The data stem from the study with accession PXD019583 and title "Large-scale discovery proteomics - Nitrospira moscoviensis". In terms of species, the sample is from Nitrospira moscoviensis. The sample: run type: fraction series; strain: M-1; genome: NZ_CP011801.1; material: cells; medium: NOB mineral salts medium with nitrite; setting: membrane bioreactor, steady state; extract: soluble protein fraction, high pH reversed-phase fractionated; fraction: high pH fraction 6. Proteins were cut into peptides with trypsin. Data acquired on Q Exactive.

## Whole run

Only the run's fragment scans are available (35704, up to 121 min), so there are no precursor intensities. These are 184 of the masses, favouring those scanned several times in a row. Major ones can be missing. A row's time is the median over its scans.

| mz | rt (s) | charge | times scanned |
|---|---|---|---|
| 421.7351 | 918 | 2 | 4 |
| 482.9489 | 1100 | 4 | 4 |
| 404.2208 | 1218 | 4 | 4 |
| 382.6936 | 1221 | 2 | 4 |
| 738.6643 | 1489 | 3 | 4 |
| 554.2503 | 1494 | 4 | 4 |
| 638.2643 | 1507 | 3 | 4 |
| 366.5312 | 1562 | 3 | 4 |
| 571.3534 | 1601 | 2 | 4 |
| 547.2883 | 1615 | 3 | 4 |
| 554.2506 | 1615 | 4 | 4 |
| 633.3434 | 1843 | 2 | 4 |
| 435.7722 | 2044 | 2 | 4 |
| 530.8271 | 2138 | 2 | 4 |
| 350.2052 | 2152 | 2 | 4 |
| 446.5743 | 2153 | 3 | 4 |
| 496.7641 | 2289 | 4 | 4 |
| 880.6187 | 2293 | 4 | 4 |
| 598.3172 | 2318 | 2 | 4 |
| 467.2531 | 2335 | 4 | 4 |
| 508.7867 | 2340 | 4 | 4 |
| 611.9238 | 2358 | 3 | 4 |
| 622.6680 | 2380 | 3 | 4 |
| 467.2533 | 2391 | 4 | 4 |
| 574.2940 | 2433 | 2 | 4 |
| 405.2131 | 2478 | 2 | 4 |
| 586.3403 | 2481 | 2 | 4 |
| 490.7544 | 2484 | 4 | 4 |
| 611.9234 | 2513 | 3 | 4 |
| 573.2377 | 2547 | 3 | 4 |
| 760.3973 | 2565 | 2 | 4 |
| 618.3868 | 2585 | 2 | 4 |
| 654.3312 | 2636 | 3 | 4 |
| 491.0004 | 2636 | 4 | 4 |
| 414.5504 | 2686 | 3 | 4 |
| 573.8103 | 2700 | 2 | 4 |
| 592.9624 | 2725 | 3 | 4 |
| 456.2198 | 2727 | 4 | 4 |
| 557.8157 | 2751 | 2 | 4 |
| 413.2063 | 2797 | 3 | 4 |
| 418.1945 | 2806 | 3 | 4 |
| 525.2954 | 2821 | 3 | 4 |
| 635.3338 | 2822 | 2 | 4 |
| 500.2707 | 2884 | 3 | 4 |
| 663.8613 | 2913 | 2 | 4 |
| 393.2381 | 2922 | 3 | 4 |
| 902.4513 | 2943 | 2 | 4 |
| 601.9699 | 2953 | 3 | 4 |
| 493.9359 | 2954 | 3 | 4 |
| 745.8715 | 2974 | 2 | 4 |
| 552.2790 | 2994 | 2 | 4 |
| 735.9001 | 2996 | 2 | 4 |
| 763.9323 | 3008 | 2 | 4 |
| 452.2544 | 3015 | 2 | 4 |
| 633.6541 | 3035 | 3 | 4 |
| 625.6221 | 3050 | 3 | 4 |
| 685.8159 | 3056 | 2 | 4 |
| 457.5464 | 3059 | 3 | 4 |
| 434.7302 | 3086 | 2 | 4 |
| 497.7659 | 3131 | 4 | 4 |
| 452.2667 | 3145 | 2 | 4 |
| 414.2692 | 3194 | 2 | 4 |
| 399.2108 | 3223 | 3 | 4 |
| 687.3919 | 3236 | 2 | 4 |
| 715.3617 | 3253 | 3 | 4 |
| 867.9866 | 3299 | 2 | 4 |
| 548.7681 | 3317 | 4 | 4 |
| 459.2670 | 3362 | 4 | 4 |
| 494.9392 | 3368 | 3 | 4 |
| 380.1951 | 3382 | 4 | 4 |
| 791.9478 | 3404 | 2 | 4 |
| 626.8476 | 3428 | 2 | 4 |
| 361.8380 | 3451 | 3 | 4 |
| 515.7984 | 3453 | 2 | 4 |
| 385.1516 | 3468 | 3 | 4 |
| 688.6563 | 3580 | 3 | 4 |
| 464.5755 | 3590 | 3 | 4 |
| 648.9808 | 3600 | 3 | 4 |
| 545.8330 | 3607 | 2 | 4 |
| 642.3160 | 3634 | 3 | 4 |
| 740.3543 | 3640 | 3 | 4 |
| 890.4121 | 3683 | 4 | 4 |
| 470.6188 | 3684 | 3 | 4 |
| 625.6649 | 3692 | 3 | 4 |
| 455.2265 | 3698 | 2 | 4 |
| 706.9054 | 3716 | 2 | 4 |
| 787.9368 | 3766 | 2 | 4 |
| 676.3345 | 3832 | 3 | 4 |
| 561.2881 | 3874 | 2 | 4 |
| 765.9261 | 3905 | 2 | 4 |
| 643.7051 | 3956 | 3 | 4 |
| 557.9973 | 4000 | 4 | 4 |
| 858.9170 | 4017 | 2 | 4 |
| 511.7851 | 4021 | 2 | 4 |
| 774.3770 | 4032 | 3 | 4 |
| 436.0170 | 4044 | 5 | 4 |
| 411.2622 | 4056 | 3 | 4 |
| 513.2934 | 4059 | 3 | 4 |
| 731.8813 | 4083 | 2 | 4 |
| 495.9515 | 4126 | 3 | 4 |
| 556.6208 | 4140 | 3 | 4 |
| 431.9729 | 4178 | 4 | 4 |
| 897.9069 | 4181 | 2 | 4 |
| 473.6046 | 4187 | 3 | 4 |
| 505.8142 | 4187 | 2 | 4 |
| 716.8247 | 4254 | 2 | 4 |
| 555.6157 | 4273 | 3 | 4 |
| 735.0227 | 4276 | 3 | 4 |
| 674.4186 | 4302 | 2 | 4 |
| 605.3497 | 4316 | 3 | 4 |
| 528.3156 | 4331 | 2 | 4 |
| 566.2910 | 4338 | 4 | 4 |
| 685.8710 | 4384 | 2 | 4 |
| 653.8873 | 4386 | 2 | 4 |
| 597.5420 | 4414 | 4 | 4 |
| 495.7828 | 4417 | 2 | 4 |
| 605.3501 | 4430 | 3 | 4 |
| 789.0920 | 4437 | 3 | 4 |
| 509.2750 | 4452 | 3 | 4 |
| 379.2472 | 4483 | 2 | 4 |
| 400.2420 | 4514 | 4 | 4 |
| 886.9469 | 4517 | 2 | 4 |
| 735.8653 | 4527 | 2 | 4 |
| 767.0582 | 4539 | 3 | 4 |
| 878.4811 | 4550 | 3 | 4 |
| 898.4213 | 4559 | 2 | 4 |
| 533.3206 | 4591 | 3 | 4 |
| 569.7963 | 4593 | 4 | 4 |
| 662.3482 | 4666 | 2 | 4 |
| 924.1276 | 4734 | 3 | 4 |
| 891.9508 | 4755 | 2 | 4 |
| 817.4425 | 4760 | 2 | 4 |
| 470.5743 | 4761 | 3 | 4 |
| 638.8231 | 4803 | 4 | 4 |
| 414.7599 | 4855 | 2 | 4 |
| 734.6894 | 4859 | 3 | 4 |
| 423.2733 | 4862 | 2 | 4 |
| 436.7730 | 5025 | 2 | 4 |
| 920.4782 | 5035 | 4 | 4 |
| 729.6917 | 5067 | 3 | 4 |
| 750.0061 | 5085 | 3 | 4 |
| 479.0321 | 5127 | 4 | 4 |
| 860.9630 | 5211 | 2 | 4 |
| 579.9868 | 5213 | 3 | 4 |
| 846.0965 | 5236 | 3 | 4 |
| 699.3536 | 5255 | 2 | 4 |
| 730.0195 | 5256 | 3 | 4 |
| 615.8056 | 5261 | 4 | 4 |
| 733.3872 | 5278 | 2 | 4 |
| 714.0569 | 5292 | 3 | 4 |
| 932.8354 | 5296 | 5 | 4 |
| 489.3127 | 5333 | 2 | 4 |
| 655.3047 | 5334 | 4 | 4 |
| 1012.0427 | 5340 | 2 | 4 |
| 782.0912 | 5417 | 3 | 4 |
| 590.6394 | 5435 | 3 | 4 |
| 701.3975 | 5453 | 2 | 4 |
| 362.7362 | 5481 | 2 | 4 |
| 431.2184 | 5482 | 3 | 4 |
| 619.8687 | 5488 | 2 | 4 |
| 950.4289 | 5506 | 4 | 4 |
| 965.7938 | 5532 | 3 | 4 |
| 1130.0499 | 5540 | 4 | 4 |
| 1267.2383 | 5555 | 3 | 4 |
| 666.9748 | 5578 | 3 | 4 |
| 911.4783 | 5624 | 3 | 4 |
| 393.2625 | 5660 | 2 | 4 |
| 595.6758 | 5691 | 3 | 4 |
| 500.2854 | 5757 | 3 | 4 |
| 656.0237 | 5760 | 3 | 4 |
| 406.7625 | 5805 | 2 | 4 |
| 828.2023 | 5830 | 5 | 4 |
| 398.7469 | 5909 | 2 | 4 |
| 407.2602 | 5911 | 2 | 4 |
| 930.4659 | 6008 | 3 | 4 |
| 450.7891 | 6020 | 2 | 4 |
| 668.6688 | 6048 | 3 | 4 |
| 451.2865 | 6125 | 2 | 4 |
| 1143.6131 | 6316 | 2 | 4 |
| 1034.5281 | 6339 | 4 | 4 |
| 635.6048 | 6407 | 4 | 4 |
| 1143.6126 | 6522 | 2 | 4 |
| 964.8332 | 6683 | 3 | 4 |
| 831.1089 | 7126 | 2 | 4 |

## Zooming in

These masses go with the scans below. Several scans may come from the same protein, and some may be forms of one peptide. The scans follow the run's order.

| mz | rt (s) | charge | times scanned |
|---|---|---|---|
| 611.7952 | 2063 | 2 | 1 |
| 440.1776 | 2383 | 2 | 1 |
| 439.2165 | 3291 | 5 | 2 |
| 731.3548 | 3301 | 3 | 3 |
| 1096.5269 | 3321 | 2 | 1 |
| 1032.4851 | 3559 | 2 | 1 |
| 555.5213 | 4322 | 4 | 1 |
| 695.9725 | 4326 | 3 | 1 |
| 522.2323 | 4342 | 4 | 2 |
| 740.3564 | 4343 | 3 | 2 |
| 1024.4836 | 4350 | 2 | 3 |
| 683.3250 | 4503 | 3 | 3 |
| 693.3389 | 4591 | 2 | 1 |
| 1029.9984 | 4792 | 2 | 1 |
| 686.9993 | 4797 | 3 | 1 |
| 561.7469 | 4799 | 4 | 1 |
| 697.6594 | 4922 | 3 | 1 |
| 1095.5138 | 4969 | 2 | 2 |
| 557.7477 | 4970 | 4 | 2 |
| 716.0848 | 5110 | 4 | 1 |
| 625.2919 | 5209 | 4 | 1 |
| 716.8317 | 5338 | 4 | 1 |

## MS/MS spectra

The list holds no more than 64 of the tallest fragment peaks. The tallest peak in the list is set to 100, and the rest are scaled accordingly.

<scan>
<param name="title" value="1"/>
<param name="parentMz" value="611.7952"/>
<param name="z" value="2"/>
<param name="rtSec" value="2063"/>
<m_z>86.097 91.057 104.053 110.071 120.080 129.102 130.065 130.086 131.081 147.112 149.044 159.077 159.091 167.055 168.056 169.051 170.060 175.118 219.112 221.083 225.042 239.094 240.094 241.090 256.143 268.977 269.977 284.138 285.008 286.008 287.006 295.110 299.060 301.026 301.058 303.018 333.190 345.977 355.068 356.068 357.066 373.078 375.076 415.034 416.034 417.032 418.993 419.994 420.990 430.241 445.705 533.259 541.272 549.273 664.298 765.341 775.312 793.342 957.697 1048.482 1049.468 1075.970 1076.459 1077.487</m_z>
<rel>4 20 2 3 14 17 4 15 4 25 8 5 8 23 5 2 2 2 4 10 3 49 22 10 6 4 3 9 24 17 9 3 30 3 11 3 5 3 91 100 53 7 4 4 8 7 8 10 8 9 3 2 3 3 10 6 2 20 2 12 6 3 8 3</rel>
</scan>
Peak labels: 147.112 (y1 +K); 333.190 (y2 +W); 430.241 (y3 +P); 159.077 (b2 +TG); 549.273 (b5 +FSR); 664.298 (b6 +D); 793.342 (b7 +E); 445.705 (b8++ +P); 1076.459 (b9 +W); 129.102 (y1-H2O); 130.086 (y1-NH3); 541.272 (y4-H2O); 131.081 (a2); 1048.482 (a9); 120.080 (Imm-F); 159.091 (Imm-W)
Proposed sequence: TGFSRDEPWK
Certainty: 99%
Source protein: Putative Nitrite oxidoreductase, beta subunit (NITMOv2_4533, A0A0K2GJX9)

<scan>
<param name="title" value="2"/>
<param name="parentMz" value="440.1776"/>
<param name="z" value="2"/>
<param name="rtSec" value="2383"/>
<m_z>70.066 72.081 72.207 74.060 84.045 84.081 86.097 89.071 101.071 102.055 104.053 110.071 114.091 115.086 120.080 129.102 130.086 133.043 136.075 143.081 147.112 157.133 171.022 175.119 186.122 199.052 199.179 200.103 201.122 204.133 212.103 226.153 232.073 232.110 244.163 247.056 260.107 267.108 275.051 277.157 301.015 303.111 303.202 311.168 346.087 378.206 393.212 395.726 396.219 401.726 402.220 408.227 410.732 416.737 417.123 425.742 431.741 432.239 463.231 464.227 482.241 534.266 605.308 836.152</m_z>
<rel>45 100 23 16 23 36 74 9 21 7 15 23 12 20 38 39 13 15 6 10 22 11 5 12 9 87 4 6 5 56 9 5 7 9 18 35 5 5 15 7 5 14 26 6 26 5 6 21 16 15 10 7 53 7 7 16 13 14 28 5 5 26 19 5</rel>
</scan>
Peak labels: 147.112 (y1 +K); 204.133 (y2 +G); 303.202 (y3 +V); 463.231 (y4 +C[+57.0215]); 534.266 (y5 +A); 605.308 (y6 +A); 275.051 (b2 +C[+39.9949]M); 346.087 (b3 +A); 417.123 (b4 +A); 129.102 (y1-H2O); 130.086 (y1-NH3); 186.122 (y2-H2O); 247.056 (a2); 303.111 (int AAC[+57.0215]); 72.081 (Imm-V); 84.081 (Imm-K-NH3); 104.053 (Imm-M); 133.043 (Imm-C(cam))
Proposed sequence: C[+39.9949]MAAC[+57.0215]VGK
Certainty: 75%
Source protein: Putative Nitrite oxidoreductase, beta subunit (NITMOv2_4533, A0A0K2GJX9), if the peptide is right

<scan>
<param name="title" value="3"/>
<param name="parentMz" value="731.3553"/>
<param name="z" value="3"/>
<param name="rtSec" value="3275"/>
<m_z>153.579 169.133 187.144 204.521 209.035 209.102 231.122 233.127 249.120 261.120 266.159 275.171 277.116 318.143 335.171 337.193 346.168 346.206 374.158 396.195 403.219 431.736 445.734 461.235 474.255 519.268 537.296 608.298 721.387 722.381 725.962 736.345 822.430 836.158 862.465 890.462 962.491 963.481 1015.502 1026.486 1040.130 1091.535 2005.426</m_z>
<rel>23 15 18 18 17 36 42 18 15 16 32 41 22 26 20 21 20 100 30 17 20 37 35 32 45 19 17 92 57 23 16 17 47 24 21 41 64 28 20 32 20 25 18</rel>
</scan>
Peak labels: 275.171 (y3 +GAK); 346.206 (y4 +A); 461.235 (y5 +D); 231.122 (y5++); 608.298 (y6 +F); 721.387 (y7 +I); 822.430 (y8 +T); 1026.486 (y10 +GM[+15.9949]); 266.159 (b2 +KH); 403.219 (b3 +H); 474.255 (b4 +A); 396.195 (b7++ +PYG); 890.462 (b8 +V); 445.734 (b8++); 519.268 (b9++ +F); 736.345 (b13++); 962.491 (y10-CH4SO); 1091.535 (y11-CH4SO); 862.465 (a8); 209.102 (int HA); 277.116 (int FE); 318.143 (int PYG)
Proposed sequence: KHHAPYGVFEGM[+15.9949]TIFDAGAK
Certainty: 99%
Source protein: Putative Nitrite oxidoreductase, beta subunit (NITMOv2_4533, A0A0K2GJX9)

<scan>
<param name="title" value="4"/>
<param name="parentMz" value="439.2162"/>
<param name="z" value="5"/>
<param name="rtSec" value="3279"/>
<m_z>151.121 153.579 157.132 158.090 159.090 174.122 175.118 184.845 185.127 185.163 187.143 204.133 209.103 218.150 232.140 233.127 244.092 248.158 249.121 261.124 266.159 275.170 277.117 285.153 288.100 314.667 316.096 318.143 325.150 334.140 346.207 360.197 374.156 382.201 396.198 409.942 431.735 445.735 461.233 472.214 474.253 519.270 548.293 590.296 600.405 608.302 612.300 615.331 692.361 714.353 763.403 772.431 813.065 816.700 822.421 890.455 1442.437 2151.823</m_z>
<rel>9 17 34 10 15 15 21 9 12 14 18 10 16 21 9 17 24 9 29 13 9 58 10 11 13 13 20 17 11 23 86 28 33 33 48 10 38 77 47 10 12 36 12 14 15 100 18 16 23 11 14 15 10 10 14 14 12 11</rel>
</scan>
The same neutral mass as scan 3, in a different charge state and at about the same time. Recurring here: that scan's b8, b8++, b9++, y3, y4, y5, y6 and y8.
Peak labels: 218.150 (y2 +AK); 275.170 (y3 +G); 346.207 (y4 +A); 461.233 (y5 +D); 608.302 (y6 +F); 822.421 (y8 +TI); 266.159 (b2 +KH); 474.253 (b4 +HA); 396.198 (b7++ +PYG); 890.455 (b8 +V); 445.735 (b8++); 519.270 (b9++ +F); 612.300 (b11++ +EG); 590.296 (y6-H2O); 209.103 (int HA); 233.127 (int PY-CO); 244.092 (int DAG); 249.121 (int FE-CO); 261.124 (int PY); 277.117 (int FE); 318.143 (int PYG); 334.140 (int FEG)
Proposed sequence: KHHAPYGVFEGM[+15.9949]TIFDAGAK
Certainty: 99%
Source protein: Putative Nitrite oxidoreductase, beta subunit (NITMOv2_4533, A0A0K2GJX9)

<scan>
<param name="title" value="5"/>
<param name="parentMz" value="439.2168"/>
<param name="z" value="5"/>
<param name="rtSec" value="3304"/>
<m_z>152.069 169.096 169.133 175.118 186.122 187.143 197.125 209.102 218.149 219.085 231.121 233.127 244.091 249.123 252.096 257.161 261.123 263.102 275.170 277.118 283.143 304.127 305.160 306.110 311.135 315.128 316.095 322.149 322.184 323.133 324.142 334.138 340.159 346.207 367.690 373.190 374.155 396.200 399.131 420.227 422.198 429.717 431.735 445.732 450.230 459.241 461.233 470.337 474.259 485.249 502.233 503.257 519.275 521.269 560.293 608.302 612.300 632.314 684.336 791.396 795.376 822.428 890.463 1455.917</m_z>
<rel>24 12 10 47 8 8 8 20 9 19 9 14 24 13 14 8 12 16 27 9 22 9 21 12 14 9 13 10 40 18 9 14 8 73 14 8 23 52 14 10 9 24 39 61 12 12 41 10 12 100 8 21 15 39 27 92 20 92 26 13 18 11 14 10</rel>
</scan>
Same precursor as scan 4 and at about the same time. Shared peaks include that scan's b9++, b11++, y2, y3, y4, y5, y6 and y8.
Peak labels: 218.149 (y2 +AK); 275.170 (y3 +G); 346.207 (y4 +A); 461.233 (y5 +D); 231.121 (y5++); 608.302 (y6 +F); 822.428 (y8 +TI); 474.259 (b4); 367.690 (b6++ +PY); 791.396 (b7 +G); 396.200 (b7++); 890.463 (b8 +V); 445.732 (b8++); 519.275 (b9++ +F); 612.300 (b11++ +EG); 257.161 (y3-H2O); 244.091 (int DAG); 306.110 (int GM[+15.9949]T); 315.128 (int DAGA); 334.138 (int FEG)
Proposed sequence: KHHAPYGVFEGM[+15.9949]TIFDAGAK
Certainty: 99%
Source protein: Putative Nitrite oxidoreductase, beta subunit (NITMOv2_4533, A0A0K2GJX9)
Probable co-eluting peptide: KGTYAYFYFR (3+, m/z 439.22): 175.118 (y1); 186.122 (b2); 322.184 (y2); 450.230 (b4); 485.249 (y3); 521.269 (b5); 632.314 (y4); 684.336 (b6); 795.376 (y5)

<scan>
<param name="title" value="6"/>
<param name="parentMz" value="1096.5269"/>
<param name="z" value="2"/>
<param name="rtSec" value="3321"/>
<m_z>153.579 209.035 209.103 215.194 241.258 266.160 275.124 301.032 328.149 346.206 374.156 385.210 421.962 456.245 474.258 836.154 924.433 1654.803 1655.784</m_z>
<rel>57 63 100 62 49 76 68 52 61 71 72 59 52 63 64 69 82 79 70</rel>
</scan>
Same neutral mass as scan 3, at another charge. The peaks in common include that scan's b2, b4 and y4.
Peak labels: 346.206 (y4); 266.160 (b2 +KH); 474.258 (b4 +HA); 1654.803 (y16-CH4SO); 385.210 (b3-H2O); 456.245 (b4-H2O)
Proposed sequence: KHHAPYGVFEGM[+15.9949]TIFDAGAK
Certainty: 55%
Source protein: Putative Nitrite oxidoreductase, beta subunit (NITMOv2_4533, A0A0K2GJX9), if the peptide is right

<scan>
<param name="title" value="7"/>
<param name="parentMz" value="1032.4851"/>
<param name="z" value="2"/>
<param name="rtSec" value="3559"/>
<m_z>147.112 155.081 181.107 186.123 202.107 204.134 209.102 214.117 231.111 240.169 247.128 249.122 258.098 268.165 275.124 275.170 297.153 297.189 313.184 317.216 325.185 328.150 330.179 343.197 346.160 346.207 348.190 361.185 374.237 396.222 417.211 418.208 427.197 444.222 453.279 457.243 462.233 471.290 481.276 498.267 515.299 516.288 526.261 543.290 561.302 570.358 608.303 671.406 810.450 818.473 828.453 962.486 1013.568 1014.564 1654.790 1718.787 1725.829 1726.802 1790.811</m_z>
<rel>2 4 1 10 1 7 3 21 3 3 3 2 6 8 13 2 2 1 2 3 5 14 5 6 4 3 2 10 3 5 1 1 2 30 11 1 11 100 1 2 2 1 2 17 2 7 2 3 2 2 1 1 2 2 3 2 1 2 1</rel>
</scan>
Against scan 3, the neutral mass is about 128.09 Da lighter. Recurring here: scan 3's y3, y4 and y6. Shifted by that mass: that scan's b3 to 275.124 (b2 here), b4 to 346.160 (b3 here).
Peak labels: 147.112 (y1 +K); 275.170 (y3 +GA); 346.207 (y4 +A); 608.303 (y6 +FD); 275.124 (b2 +HH); 346.160 (b3 +A); 962.486 (y10-CH4SO); 1725.829 (y17-CH4SO); 328.150 (b3-H2O); 247.128 (a2)
Proposed sequence: HHAPYGVFEGM[+15.9949]TIFDAGAK
Certainty: 90%
Source protein: Putative Nitrite oxidoreductase, beta subunit (NITMOv2_4533, A0A0K2GJX9)

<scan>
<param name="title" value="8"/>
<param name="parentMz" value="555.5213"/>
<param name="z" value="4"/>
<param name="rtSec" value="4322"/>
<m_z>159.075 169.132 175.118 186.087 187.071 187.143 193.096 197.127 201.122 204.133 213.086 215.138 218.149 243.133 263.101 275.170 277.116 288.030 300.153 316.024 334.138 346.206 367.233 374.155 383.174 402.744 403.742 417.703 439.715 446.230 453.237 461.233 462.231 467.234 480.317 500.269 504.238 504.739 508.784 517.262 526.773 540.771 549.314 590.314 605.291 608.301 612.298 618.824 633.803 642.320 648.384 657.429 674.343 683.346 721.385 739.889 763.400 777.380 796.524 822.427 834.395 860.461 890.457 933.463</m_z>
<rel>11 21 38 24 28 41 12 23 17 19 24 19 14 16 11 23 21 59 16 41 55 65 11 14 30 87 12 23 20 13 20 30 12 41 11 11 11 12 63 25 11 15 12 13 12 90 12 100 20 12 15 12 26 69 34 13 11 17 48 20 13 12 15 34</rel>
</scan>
Relative to scan 5, this peptide measures about 27.01 Da heavier. The peaks in common include scan 5's y2, y3, y4, y5, y6 and y8.
Peak labels: 218.149 (y2 +AK); 275.170 (y3 +G); 346.206 (y4 +A); 461.233 (y5 +D); 608.301 (y6 +F); 721.385 (y7 +I); 822.427 (y8 +T); 446.230 (b3 +[+43.0058]-KHH); 517.262 (b4 +A); 777.380 (b6 +PY); 834.395 (b7 +G); 417.703 (b7++); 933.463 (b8 +V); 467.234 (b8++); 540.771 (b9++ +F); 605.291 (b10++ +E); 633.803 (b11++ +G); 201.122 (y2-NH3); 334.138 (int FEG)
Proposed sequence: [+43.0058]-KHHAPYGVFEGMTIFDAGAK
Certainty: 80%
Source protein: Putative Nitrite oxidoreductase, beta subunit (NITMOv2_4533, A0A0K2GJX9), if the peptide is right

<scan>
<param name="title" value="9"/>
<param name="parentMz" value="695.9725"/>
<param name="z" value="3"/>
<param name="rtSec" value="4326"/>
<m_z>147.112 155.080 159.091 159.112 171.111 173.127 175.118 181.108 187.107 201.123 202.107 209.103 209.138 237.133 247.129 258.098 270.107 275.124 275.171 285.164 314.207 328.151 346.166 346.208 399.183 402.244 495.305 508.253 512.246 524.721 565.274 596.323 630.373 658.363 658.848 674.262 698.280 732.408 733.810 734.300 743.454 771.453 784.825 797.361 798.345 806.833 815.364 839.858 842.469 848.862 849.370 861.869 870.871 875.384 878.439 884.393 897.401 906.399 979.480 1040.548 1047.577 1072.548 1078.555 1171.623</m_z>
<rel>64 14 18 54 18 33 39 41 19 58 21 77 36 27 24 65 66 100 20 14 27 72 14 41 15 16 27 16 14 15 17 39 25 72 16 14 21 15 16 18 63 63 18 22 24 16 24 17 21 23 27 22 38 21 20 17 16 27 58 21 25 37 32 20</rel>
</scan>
Peak labels: 147.112 (y1 +K); 275.171 (y3 +GA); 346.208 (y4 +A); 524.721 (y10++); 906.399 (y17++); 275.124 (b2 +HH); 201.123 (y2-NH3); 897.401 (y17-H2O++); 328.151 (b3-H2O); 247.129 (a2)
Proposed sequence: HHAPYGVFEGMTIFDAGAK with a calcium ion in place of two protons (+37.947 Da); the site is not settled
Certainty: 40%
Source protein: Putative Nitrite oxidoreductase, beta subunit (NITMOv2_4533, A0A0K2GJX9), if the peptide is right

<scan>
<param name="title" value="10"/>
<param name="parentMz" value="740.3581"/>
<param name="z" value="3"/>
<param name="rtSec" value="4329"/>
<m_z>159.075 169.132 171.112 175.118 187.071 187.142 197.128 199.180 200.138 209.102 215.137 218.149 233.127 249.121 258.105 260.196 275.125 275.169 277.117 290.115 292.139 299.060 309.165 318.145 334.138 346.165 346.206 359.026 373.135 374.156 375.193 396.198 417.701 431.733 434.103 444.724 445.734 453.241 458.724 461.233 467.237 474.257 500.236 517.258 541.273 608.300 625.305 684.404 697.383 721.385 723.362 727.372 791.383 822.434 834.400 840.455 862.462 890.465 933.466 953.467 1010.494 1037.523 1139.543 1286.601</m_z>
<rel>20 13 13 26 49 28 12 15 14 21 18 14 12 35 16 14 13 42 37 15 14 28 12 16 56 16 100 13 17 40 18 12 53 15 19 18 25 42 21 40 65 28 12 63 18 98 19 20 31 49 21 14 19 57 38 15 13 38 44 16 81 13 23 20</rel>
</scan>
Compared with scan 5, this peptide measures about 27.00 Da heavier. Recurring here: scan 5's y2, y3, y4, y5, y6 and y8.
Peak labels: 218.149 (y2 +AK); 275.169 (y3 +G); 346.206 (y4 +A); 461.233 (y5 +D); 608.300 (y6 +F); 721.385 (y7 +I); 822.434 (y8 +T); 953.467 (y9 +M); 1010.494 (y10 +G); 1139.543 (y11 +E); 1286.601 (y12 +F); 309.165 (b2 +[+43.0058]-KH); 517.258 (b4 +HA); 834.400 (b7 +PYG); 417.701 (b7++); 933.466 (b8 +V); 467.237 (b8++); 200.138 (y2-H2O); 292.139 (b2-NH3); 500.236 (b4-NH3); 458.724 (b8-NH3++); 159.075 (int EG-CO); 187.071 (int EG); 187.142 (int TI-CO); 197.128 (int TI-H2O); 209.102 (int HA); 215.137 (int TI); 249.121 (int FE-CO); 275.125 (int HH); 277.117 (int FE); 290.115 (int GMT); 318.145 (int PYG); 334.138 (int FEG)
Proposed sequence: [+43.0058]-KHHAPYGVFEGMTIFDAGAK
Certainty: 90%
Source protein: Putative Nitrite oxidoreductase, beta subunit (NITMOv2_4533, A0A0K2GJX9)

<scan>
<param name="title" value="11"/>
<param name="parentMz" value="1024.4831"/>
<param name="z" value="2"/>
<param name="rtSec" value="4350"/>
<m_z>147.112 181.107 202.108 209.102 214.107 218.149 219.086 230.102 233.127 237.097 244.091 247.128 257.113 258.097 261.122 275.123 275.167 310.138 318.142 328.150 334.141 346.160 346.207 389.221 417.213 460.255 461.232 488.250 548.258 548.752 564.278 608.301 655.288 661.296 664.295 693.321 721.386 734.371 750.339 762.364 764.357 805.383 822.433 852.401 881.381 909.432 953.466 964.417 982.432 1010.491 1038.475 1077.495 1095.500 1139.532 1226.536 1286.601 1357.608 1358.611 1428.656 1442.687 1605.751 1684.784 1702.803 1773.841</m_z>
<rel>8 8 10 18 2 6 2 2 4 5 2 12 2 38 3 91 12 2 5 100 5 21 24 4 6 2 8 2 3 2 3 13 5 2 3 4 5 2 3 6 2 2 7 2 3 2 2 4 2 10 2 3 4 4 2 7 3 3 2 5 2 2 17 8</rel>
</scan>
Relative to scan 7, the neutral mass is about 16.00 Da lighter. The peaks in common include scan 7's b2, b3, y1, y3, y4 and y6.
Peak labels: 147.112 (y1 +K); 218.149 (y2 +A); 275.167 (y3 +G); 346.207 (y4 +A); 461.232 (y5 +D); 608.301 (y6 +F); 721.386 (y7 +I); 822.433 (y8 +T); 953.466 (y9 +M); 1010.491 (y10 +G); 1139.532 (y11 +E); 1286.601 (y12 +F); 1442.687 (y14 +GV); 1605.751 (y15 +Y); 1702.803 (y16 +P); 1773.841 (y17 +A); 275.123 (b2 +HH); 346.160 (b3 +A); 762.364 (b7); 909.432 (b8 +F); 1038.475 (b9 +E); 1095.500 (b10 +G); 1226.536 (b11 +M); 664.295 (b12++ +T); 1684.784 (y16-H2O); 257.113 (b2-H2O); 328.150 (b3-H2O); 655.288 (b12-H2O++); 247.128 (a2); 734.371 (a7); 181.107 (int HA-CO); 209.102 (int HA); 233.127 (int PY-CO); 244.091 (int DAG); 261.122 (int PY); 318.142 (int PYG); 417.213 (int PYGV); 564.278 (int PYGVF); 693.321 (int PYGVFE)
Proposed sequence: HHAPYGVFEGMTIFDAGAK
Certainty: 99%
Source protein: Putative Nitrite oxidoreductase, beta subunit (NITMOv2_4533, A0A0K2GJX9)

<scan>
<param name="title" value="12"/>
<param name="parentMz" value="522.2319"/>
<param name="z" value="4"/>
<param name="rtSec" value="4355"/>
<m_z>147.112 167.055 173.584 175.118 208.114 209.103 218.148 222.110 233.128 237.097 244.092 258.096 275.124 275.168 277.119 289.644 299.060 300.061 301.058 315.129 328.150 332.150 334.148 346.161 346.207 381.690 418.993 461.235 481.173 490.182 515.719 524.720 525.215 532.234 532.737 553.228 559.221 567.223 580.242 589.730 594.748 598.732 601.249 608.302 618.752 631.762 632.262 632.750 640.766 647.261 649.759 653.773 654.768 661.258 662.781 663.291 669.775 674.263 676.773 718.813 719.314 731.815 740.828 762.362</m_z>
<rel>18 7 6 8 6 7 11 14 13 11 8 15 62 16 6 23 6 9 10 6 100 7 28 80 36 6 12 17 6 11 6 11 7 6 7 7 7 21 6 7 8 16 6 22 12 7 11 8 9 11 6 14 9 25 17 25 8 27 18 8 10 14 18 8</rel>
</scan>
Relative to scan 11, the neutral mass is about 37.95 Da heavier. Shared peaks include that scan's b3, b7, y1, y2, y3, y4, y5 and y6.
Peak labels: 147.112 (y1 +K); 218.148 (y2 +A); 275.168 (y3 +G); 346.207 (y4 +A); 461.235 (y5 +D); 608.302 (y6 +F); 662.781 (y12++); 740.828 (y14++ +GV); 275.124 (b2 +HH); 346.161 (b3 +A); 173.584 (b3++); 222.110 (b4++ +P); 663.291 (b6 +YG); 332.150 (b6++); 762.362 (b7 +V); 381.690 (b7++); 567.223 (b10++ +FE[+37.9469]G); 632.750 (b11++ +M); 580.242 (y11-H2O++); 653.773 (y12-H2O++); 731.815 (y14-H2O++); 328.150 (b3-H2O); 674.263 (b12-H2O++); 209.103 (int HA); 244.092 (int DAG); 315.129 (int DAGA)
Proposed sequence: HHAPYGVFEGMTIFDAGAK, carrying a calcium ion in place of two protons (+37.947 Da) at an undetermined site
Certainty: 90%
Source protein: Putative Nitrite oxidoreductase, beta subunit (NITMOv2_4533, A0A0K2GJX9)

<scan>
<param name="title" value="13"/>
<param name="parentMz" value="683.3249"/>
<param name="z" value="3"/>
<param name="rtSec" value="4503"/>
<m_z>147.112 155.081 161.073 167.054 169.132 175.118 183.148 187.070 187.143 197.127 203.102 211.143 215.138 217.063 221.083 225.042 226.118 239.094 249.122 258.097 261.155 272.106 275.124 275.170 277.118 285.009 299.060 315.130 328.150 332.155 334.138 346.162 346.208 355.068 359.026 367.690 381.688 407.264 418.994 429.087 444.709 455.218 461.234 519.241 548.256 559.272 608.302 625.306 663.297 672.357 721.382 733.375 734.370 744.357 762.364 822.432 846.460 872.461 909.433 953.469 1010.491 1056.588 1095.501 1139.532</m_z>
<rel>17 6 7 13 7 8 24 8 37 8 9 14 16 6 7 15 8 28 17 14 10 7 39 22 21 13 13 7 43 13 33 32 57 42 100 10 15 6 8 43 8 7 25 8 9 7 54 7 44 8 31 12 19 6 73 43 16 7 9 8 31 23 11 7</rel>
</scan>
Same neutral mass as scan 11, at another charge, but 3 min later. Recurring here: scan 11's y4, y5, y6, y7, y8, y9, y10 and y11.
Peak labels: 147.112 (y1 +K); 275.170 (y3 +GA); 346.208 (y4 +A); 461.234 (y5 +D); 608.302 (y6 +F); 721.382 (y7 +I); 822.432 (y8 +T); 953.469 (y9 +M); 1010.491 (y10 +G); 1139.532 (y11 +E); 275.124 (b2 +HH); 346.162 (b3 +A); 663.297 (b6 +PYG); 332.155 (b6++); 762.364 (b7 +V); 381.688 (b7++); 909.433 (b8 +F); 455.218 (b8++); 1095.501 (b10 +EG); 548.256 (b10++); 328.150 (b3-H2O); 744.357 (b7-H2O); 734.370 (a7); 187.070 (int EG); 187.143 (int TI-CO); 197.127 (int TI-H2O); 215.138 (int TI); 249.122 (int FE-CO); 277.118 (int FE); 315.130 (int DAGA); 334.138 (int FEG)
Proposed sequence: HHAPYGVFEGMTIFDAGAK
Certainty: 99%
Source protein: Putative Nitrite oxidoreductase, beta subunit (NITMOv2_4533, A0A0K2GJX9)

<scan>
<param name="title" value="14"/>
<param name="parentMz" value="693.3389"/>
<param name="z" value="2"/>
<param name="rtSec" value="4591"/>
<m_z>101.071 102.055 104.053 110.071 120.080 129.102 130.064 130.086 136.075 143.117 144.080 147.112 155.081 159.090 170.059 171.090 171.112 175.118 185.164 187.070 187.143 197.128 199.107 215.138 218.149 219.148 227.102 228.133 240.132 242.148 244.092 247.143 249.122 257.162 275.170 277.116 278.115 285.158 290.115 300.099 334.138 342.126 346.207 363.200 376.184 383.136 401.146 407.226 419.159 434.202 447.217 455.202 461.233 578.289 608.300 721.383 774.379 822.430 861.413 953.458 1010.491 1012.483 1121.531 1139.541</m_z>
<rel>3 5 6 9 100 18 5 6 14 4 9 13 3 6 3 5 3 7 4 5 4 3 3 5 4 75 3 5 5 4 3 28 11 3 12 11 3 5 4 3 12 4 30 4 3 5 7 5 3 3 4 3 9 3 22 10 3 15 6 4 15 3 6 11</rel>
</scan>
Against scan 11, this peptide measures about 662.29 Da lighter. Shared peaks include that scan's y3, y4, y5, y6, y7, y8, y10 and y11. Shifted by that mass: scan 11's b8 to 247.143 (b2 here), b9 to 376.184 (b3 here).
Peak labels: 147.112 (y1 +K); 218.149 (y2 +A); 275.170 (y3 +G); 346.207 (y4 +A); 461.233 (y5 +D); 608.300 (y6 +F); 721.383 (y7 +I); 822.430 (y8 +T); 1010.491 (y10 +GM); 1139.541 (y11 +E); 247.143 (b2 +VF); 376.184 (b3 +E); 129.102 (y1-H2O); 130.086 (y1-NH3); 257.162 (y3-H2O); 1121.531 (y11-H2O); 219.148 (a2); 187.070 (int EG); 187.143 (int TI-CO); 197.128 (int TI-H2O); 215.138 (int TI); 244.092 (int DAG); 249.122 (int FE-CO); 277.116 (int FE); 290.115 (int GMT); 334.138 (int FEG); 419.159 (int EGMT); 102.055 (Imm-E); 104.053 (Imm-M); 120.080 (Imm-F)
Proposed sequence: VFEGMTIFDAGAK
Certainty: 99%
Source protein: Putative Nitrite oxidoreductase, beta subunit (NITMOv2_4533, A0A0K2GJX9)

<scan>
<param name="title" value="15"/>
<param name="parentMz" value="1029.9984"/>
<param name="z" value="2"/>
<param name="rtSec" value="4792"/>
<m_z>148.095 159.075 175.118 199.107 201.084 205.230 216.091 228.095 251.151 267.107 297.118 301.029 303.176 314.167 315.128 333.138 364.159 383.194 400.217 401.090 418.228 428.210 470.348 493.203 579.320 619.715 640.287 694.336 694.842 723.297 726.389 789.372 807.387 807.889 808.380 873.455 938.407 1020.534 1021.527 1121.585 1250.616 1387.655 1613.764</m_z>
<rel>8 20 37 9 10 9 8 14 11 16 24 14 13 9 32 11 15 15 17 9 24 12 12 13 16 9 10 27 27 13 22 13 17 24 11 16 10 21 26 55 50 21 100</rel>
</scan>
Peak labels: 175.118 (y1 +R); 303.176 (y2 +Q); 579.320 (y4 +YL); 726.389 (y5 +F); 873.455 (y6 +F); 1020.534 (y7 +F); 1250.616 (y9 +ET); 1387.655 (y10 +H); 694.336 (y10++); 1613.764 (y12 +PE); 807.387 (y12++); 159.075 (b2 +TG); 333.138 (b4 +SS); 938.407 (b9); 228.095 (b3-H2O); 315.128 (b4-H2O); 428.210 (b5-H2O); 267.107 (int EH); 364.159 (int PEH); 493.203 (int PEHE); 694.842 (y10++ isotope); 807.889 (y12++ isotope)
Proposed sequence: TGSSLPEHETFFFYLQR
Certainty: 99%
Source protein: Putative Nitrite oxidoreductase, beta subunit (NITMOv2_4533, A0A0K2GJX9)

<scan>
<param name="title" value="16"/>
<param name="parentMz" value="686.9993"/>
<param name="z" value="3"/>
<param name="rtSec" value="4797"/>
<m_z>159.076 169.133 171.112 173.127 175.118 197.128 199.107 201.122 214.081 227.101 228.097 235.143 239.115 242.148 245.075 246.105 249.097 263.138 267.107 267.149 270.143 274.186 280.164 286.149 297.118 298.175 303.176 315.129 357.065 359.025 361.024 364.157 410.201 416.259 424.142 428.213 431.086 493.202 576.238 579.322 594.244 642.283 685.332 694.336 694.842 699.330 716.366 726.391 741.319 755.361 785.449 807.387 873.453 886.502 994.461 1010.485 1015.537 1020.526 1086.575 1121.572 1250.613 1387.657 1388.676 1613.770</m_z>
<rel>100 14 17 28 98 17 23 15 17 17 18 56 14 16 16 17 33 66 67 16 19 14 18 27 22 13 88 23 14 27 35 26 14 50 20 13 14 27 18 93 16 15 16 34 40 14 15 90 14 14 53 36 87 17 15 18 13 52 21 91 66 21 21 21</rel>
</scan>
The same neutral mass as scan 15, at another charge and at about the same time. Shared peaks include scan 15's y4, y5, y6, y7, y9, y10++, y12 and y12++.
Peak labels: 175.118 (y1 +R); 303.176 (y2 +Q); 416.259 (y3 +L); 579.322 (y4 +Y); 726.391 (y5 +F); 873.453 (y6 +F); 1020.526 (y7 +F); 1121.572 (y8 +T); 1250.613 (y9 +E); 694.336 (y10++ +H); 1613.770 (y12 +PE); 807.387 (y12++); 159.076 (b2 +TG); 246.105 (b3 +S); 286.149 (y2-NH3); 685.332 (y10-H2O++); 228.097 (b3-H2O); 315.129 (b4-H2O); 428.213 (b5-H2O); 173.127 (int SL-CO); 199.107 (int PE-CO); 201.122 (int SL); 227.101 (int PE); 239.115 (int EH-CO); 242.148 (int LQ); 249.097 (int EH-H2O); 267.107 (int EH); 280.164 (int SLP-H2O); 298.175 (int SLP); 364.157 (int PEH); 493.202 (int PEHE); 594.244 (int PEHET); 741.319 (int PEHETF); 694.842 (y10++ isotope)
Proposed sequence: TGSSLPEHETFFFYLQR
Certainty: 99%
Source protein: Putative Nitrite oxidoreductase, beta subunit (NITMOv2_4533, A0A0K2GJX9)

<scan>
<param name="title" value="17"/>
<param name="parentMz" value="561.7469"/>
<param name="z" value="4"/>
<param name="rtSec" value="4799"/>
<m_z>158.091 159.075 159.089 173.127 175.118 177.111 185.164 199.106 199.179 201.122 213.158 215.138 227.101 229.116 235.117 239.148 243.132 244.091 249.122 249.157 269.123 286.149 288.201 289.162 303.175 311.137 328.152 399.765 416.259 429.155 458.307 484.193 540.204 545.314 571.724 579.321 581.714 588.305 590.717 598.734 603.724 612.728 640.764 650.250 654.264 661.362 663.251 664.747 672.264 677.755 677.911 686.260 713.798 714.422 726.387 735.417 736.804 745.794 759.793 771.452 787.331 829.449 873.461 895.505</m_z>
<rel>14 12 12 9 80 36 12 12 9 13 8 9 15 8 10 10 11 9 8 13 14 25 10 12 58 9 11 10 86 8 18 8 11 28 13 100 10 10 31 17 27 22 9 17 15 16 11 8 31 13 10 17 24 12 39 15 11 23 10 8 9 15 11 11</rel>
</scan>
Peak labels: 175.118 (y1 +R); 303.175 (y2 +Q); 416.259 (y3 +L); 579.321 (y4 +Y); 726.387 (y5 +F); 873.461 (y6 +F); 612.728 (b11++); 686.260 (b12++ +F); 759.793 (b13++ +F); 158.091 (y1-NH3); 286.149 (y2-NH3); 603.724 (b11-H2O++); 159.075 (int TG); 173.127 (int SL-CO); 201.122 (int SL); 249.122 (int TF); 311.137 (int FY)
Proposed sequence: M[+15.9949]TGSSLPEHETFFFYLQR, carrying a calcium ion in place of two protons (+37.947 Da) at an undetermined site
Certainty: 40%
Source protein: Putative Nitrite oxidoreductase, beta subunit (NITMOv2_4533, A0A0K2GJX9), if the peptide is right

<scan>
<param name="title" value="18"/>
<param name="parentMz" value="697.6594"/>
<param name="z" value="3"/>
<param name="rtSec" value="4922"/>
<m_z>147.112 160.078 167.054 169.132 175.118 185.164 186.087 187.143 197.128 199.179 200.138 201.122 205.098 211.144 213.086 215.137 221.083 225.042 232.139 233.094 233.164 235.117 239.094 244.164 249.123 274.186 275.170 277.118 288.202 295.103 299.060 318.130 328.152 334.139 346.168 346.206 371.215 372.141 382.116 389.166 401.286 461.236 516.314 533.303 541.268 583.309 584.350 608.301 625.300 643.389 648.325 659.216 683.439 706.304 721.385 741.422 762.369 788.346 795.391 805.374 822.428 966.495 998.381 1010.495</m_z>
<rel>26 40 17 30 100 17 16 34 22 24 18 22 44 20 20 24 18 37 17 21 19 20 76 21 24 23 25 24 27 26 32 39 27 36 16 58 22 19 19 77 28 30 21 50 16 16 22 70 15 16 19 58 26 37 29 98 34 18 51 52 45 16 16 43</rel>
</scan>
Compared with scan 13, the neutral mass is about 43.00 Da heavier. The peaks in common include that scan's y1, y3, y4, y5, y6, y7, y8 and y10. Shifted by that mass: that scan's b2 to 318.130, b3 to 389.166, b6 to 706.304, b7 to 805.374.
Peak labels: 147.112 (y1 +K); 275.170 (y3 +GA); 346.206 (y4 +A); 461.236 (y5 +D); 608.301 (y6 +F); 721.385 (y7 +I); 822.428 (y8 +T); 1010.495 (y10 +GM); 318.130 (b2 +[+43.0058]-HH); 389.166 (b3 +A); 706.304 (b6 +PYG); 805.374 (b7 +V); 200.138 (y2-H2O); 201.122 (y2-NH3); 334.139 (int FEG)
Proposed sequence: [+43.0058]-HHAPYGVFEGMTIFDAGAK
Certainty: 80%
Source protein: Putative Nitrite oxidoreductase, beta subunit (NITMOv2_4533, A0A0K2GJX9), if the peptide is right

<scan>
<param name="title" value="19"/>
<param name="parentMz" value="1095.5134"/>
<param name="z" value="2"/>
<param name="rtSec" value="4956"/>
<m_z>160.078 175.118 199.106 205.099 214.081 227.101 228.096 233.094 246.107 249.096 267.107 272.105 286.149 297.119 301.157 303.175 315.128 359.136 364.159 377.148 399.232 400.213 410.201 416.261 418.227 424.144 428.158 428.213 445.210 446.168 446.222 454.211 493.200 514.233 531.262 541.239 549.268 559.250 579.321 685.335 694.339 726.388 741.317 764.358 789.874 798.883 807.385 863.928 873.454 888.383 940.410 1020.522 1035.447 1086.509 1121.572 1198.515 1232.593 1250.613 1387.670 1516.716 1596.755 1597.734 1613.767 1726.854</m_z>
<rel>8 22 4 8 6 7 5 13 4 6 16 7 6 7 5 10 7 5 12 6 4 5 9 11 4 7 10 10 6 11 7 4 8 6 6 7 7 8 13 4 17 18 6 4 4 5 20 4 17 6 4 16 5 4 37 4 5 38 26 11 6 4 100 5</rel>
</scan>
Against scan 15, this peptide measures about 131.03 Da heavier. Recurring here: that scan's y5, y6, y7, y9, y10, y10++, y12 and y12++.
Peak labels: 175.118 (y1 +R); 303.175 (y2 +Q); 416.261 (y3 +L); 579.321 (y4 +Y); 726.388 (y5 +F); 873.454 (y6 +F); 1020.522 (y7 +F); 1121.572 (y8 +T); 1250.613 (y9 +E); 1387.670 (y10 +H); 694.339 (y10++); 1516.716 (y11 +E); 1613.767 (y12 +P); 807.385 (y12++); 1726.854 (y13 +L); 863.928 (y13++); 233.094 (b2 +MT); 377.148 (b4 +GS); 940.410 (b9); 286.149 (y2-NH3); 399.232 (y3-NH3); 1232.593 (y9-H2O); 685.335 (y10-H2O++); 272.105 (b3-H2O); 359.136 (b4-H2O); 446.168 (b5-H2O); 559.250 (b6-H2O); 205.099 (a2); 1086.509 (precursor-H2O++); 199.106 (int PE-CO); 227.101 (int PE); 228.096 (int TGS-H2O); 246.107 (int TGS); 249.096 (int EH-H2O); 267.107 (int EH); 364.159 (int PEH); 493.200 (int PEHE); 741.317 (int PEHETF)
Proposed sequence: MTGSSLPEHETFFFYLQR
Certainty: 99%
Source protein: Putative Nitrite oxidoreductase, beta subunit (NITMOv2_4533, A0A0K2GJX9)

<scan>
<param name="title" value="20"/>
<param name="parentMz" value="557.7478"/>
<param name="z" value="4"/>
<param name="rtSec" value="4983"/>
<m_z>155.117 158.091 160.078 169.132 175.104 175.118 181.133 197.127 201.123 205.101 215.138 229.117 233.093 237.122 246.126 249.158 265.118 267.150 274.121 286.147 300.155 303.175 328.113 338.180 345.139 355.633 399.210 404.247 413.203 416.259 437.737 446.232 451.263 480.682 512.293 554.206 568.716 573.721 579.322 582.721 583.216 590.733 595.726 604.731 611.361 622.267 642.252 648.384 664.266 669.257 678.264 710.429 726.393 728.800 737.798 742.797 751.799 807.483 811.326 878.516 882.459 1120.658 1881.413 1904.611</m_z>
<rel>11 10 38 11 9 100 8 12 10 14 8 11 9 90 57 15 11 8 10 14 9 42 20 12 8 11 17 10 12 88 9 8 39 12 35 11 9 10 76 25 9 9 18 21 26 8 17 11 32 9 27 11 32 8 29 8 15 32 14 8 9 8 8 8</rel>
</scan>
Compared with scan 19, this peptide measures about 37.95 Da heavier. Recurring here: that scan's b2, y1, y2, y3, y4 and y5.
Peak labels: 175.118 (y1 +R); 303.175 (y2 +Q); 416.259 (y3 +L); 579.322 (y4 +Y); 726.393 (y5 +F); 233.093 (b2 +MT); 554.206 (b10++); 604.731 (b11++ +T); 678.264 (b12++ +F); 751.799 (b13++ +F); 158.091 (y1-NH3); 286.147 (y2-NH3); 480.682 (b9-H2O++); 595.726 (b11-H2O++); 669.257 (b12-H2O++); 742.797 (b13-H2O++); 205.101 (a2)
Proposed sequence: MTGSSLPEHETFFFYLQR, carrying a calcium ion in place of two protons (+37.947 Da) at an undetermined site
Certainty: 90%
Source protein: Putative Nitrite oxidoreductase, beta subunit (NITMOv2_4533, A0A0K2GJX9)

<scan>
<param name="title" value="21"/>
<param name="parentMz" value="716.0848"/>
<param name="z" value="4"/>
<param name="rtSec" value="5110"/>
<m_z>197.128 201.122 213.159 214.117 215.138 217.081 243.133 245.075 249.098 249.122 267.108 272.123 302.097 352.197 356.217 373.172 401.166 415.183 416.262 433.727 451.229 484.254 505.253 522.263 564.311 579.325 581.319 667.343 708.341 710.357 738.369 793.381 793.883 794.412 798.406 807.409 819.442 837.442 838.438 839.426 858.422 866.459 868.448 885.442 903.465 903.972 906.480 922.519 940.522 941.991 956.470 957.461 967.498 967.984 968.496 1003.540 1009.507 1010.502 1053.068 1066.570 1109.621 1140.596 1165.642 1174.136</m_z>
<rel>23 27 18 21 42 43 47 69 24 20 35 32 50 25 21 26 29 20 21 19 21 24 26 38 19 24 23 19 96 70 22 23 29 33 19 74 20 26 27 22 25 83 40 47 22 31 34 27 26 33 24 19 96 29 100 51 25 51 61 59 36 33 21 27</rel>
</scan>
Peak labels: 416.262 (y3 +LQR); 579.325 (y4 +Y); 245.075 (b2 +DE); 217.081 (a2)
Proposed sequence: DEPWKM[+15.9949]TGSSLPEHETFFFYLQR
Certainty: 60%
Source protein: Putative Nitrite oxidoreductase, beta subunit (NITMOv2_4533, A0A0K2GJX9), if the peptide is right
Probable co-eluting peptide: VGDEIEIVGLRPTQSTVVTGVEMFRK (4+, m/z 715.88): 272.123 (b3); 401.166 (b4); 581.319 (y4); 866.459 (y7); 967.498 (y8); 1066.570 (y9); 1165.642 (y10)

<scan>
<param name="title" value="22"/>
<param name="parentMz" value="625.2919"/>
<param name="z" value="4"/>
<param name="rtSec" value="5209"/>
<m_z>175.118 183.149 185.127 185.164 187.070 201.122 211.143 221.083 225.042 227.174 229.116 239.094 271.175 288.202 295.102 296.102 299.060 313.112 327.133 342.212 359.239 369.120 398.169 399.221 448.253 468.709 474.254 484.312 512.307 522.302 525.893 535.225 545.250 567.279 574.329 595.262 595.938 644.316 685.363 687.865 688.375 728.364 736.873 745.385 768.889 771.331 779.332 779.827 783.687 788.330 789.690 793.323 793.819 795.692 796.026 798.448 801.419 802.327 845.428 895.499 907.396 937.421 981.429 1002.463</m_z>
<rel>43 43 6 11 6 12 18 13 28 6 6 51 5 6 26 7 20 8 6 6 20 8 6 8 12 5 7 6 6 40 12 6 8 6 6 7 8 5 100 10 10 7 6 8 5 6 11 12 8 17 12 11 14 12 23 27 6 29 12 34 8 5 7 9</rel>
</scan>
Peak labels: 175.118 (y1 +R); 288.202 (y2 +I); 359.239 (y3 +A); 522.302 (y4 +Y); 685.363 (y5 +Y); 798.448 (y6 +L); 895.499 (y7 +P); 448.253 (y7++); 687.865 (y10++ +RWH); 745.385 (y11++ +D); 845.428 (y13++ +AE); 795.692 (y19+++); 802.327 (b13++); 535.225 (b13+++); 907.396 (b15++ +PL); 271.175 (y2-NH3); 342.212 (y3-NH3); 736.873 (y11-NH3++); 793.323 (b13-H2O++); 793.819 (b13-NH3++); 183.149 (int PL-CO); 185.127 (int AI); 187.070 (int GE); 211.143 (int PL); 327.133 (int YY); 398.169 (int YYA); 796.026 (y19+++ isotope)
Proposed sequence: IGEDGLWAEDRWHPLYYAIR with a calcium ion in place of two protons (+37.947 Da); the site is not settled
Certainty: 90%
Source protein: Putative Nitrite oxidoreductase, beta subunit (NITMOv2_4533, A0A0K2GJX9)

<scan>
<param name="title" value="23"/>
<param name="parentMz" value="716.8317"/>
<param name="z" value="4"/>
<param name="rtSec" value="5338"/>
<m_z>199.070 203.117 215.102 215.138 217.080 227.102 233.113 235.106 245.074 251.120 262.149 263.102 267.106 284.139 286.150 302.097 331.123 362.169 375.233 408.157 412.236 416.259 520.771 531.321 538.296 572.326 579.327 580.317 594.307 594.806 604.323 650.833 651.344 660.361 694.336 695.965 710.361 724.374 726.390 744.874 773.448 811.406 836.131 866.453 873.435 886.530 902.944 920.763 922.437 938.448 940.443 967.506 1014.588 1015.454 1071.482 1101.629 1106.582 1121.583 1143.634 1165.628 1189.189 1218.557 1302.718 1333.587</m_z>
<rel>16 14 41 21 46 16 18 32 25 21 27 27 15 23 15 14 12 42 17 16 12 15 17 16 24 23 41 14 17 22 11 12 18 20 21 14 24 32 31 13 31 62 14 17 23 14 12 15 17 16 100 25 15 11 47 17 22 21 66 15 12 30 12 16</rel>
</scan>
Peak labels: 416.259 (y3 +LQR); 579.327 (y4 +Y); 726.390 (y5 +F); 1121.583 (y8 +TFF); 694.336 (y10++ +HE); 245.074 (b2 +DE); 286.150 (y2-NH3); 217.080 (a2)
Proposed sequence: DEPWKM[+15.9949]TGSSLPEHETFFFYLQR via the M+3 peak
Certainty: 65%
Other candidates: DEPW[+15.9949]KMTGSSLPEHETFFFYLQR via the M+3 peak 10%
The doubt is over which residue is modified.
Source protein: Putative Nitrite oxidoreductase, beta subunit (NITMOv2_4533, A0A0K2GJX9), if the peptide is right

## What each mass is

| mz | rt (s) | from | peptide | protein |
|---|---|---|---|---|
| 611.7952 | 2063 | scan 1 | TGFSRDEPWK | Putative Nitrite oxidoreductase, beta subunit (A0A0K2GJX9) |
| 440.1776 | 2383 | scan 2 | C[+39.9949]MAAC[+57.0215]VGK (uncertain) | Putative Nitrite oxidoreductase, beta subunit (A0A0K2GJX9), if the peptide is right |
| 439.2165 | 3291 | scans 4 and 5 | KHHAPYGVFEGM[+15.9949]TIFDAGAK | Putative Nitrite oxidoreductase, beta subunit (A0A0K2GJX9) |
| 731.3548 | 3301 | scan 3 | KHHAPYGVFEGM[+15.9949]TIFDAGAK | Putative Nitrite oxidoreductase, beta subunit (A0A0K2GJX9) |
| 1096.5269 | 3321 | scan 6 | KHHAPYGVFEGM[+15.9949]TIFDAGAK (uncertain) | Putative Nitrite oxidoreductase, beta subunit (A0A0K2GJX9), if the peptide is right |
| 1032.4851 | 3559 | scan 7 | HHAPYGVFEGM[+15.9949]TIFDAGAK | Putative Nitrite oxidoreductase, beta subunit (A0A0K2GJX9) |
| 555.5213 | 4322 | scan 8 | [+43.0058]-KHHAPYGVFEGMTIFDAGAK (uncertain) | Putative Nitrite oxidoreductase, beta subunit (A0A0K2GJX9), if the peptide is right |
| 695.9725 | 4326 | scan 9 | HHAPYGVFEGMTIFDAGAK and a calcium ion in place of two protons (+37.947 Da), position not fixed by the fragments (only a guess) | Putative Nitrite oxidoreductase, beta subunit (A0A0K2GJX9), if the peptide is right |
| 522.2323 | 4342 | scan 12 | HHAPYGVFEGMTIFDAGAK with a calcium ion in place of two protons (+37.947 Da); the site is not settled | Putative Nitrite oxidoreductase, beta subunit (A0A0K2GJX9) |
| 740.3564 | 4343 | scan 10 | [+43.0058]-KHHAPYGVFEGMTIFDAGAK | Putative Nitrite oxidoreductase, beta subunit (A0A0K2GJX9) |
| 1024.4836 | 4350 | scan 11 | HHAPYGVFEGMTIFDAGAK | Putative Nitrite oxidoreductase, beta subunit (A0A0K2GJX9) |
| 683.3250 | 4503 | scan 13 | HHAPYGVFEGMTIFDAGAK | Putative Nitrite oxidoreductase, beta subunit (A0A0K2GJX9) |
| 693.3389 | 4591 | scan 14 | VFEGMTIFDAGAK | Putative Nitrite oxidoreductase, beta subunit (A0A0K2GJX9) |
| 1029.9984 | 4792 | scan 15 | TGSSLPEHETFFFYLQR | Putative Nitrite oxidoreductase, beta subunit (A0A0K2GJX9) |
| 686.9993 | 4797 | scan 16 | TGSSLPEHETFFFYLQR | Putative Nitrite oxidoreductase, beta subunit (A0A0K2GJX9) |
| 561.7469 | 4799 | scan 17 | M[+15.9949]TGSSLPEHETFFFYLQR and a calcium ion in place of two protons (+37.947 Da), position not fixed by the fragments (only a guess) | Putative Nitrite oxidoreductase, beta subunit (A0A0K2GJX9), if the peptide is right |
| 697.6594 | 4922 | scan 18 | [+43.0058]-HHAPYGVFEGMTIFDAGAK (uncertain) | Putative Nitrite oxidoreductase, beta subunit (A0A0K2GJX9), if the peptide is right |
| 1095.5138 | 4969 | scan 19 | MTGSSLPEHETFFFYLQR | Putative Nitrite oxidoreductase, beta subunit (A0A0K2GJX9) |
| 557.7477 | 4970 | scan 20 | MTGSSLPEHETFFFYLQR with a calcium ion in place of two protons (+37.947 Da) (unlocalised) | Putative Nitrite oxidoreductase, beta subunit (A0A0K2GJX9) |
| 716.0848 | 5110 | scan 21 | DEPWKM[+15.9949]TGSSLPEHETFFFYLQR (uncertain) | Putative Nitrite oxidoreductase, beta subunit (A0A0K2GJX9), if the peptide is right |
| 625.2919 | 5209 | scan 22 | IGEDGLWAEDRWHPLYYAIR with a calcium ion in place of two protons (+37.947 Da); the site is not settled | Putative Nitrite oxidoreductase, beta subunit (A0A0K2GJX9) |
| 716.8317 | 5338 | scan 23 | DEPWKM[+15.9949]TGSSLPEHETFFFYLQR via the M+3 peak (uncertain) | Putative Nitrite oxidoreductase, beta subunit (A0A0K2GJX9), if the peptide is right |

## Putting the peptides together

- Scans 1, 3, 4, 5, 7, 10, 11, 12, 13, 14, 15, 16, 19, 20 and 22: 7 peptides of Putative Nitrite oxidoreductase, beta subunit (NITMOv2_4533, A0A0K2GJX9). These scans cover residues 100-119, 157-184 and 285-304 of its 429 residues. Scans 2, 6, 8, 9, 17, 18, 21 and 23 may belong here too.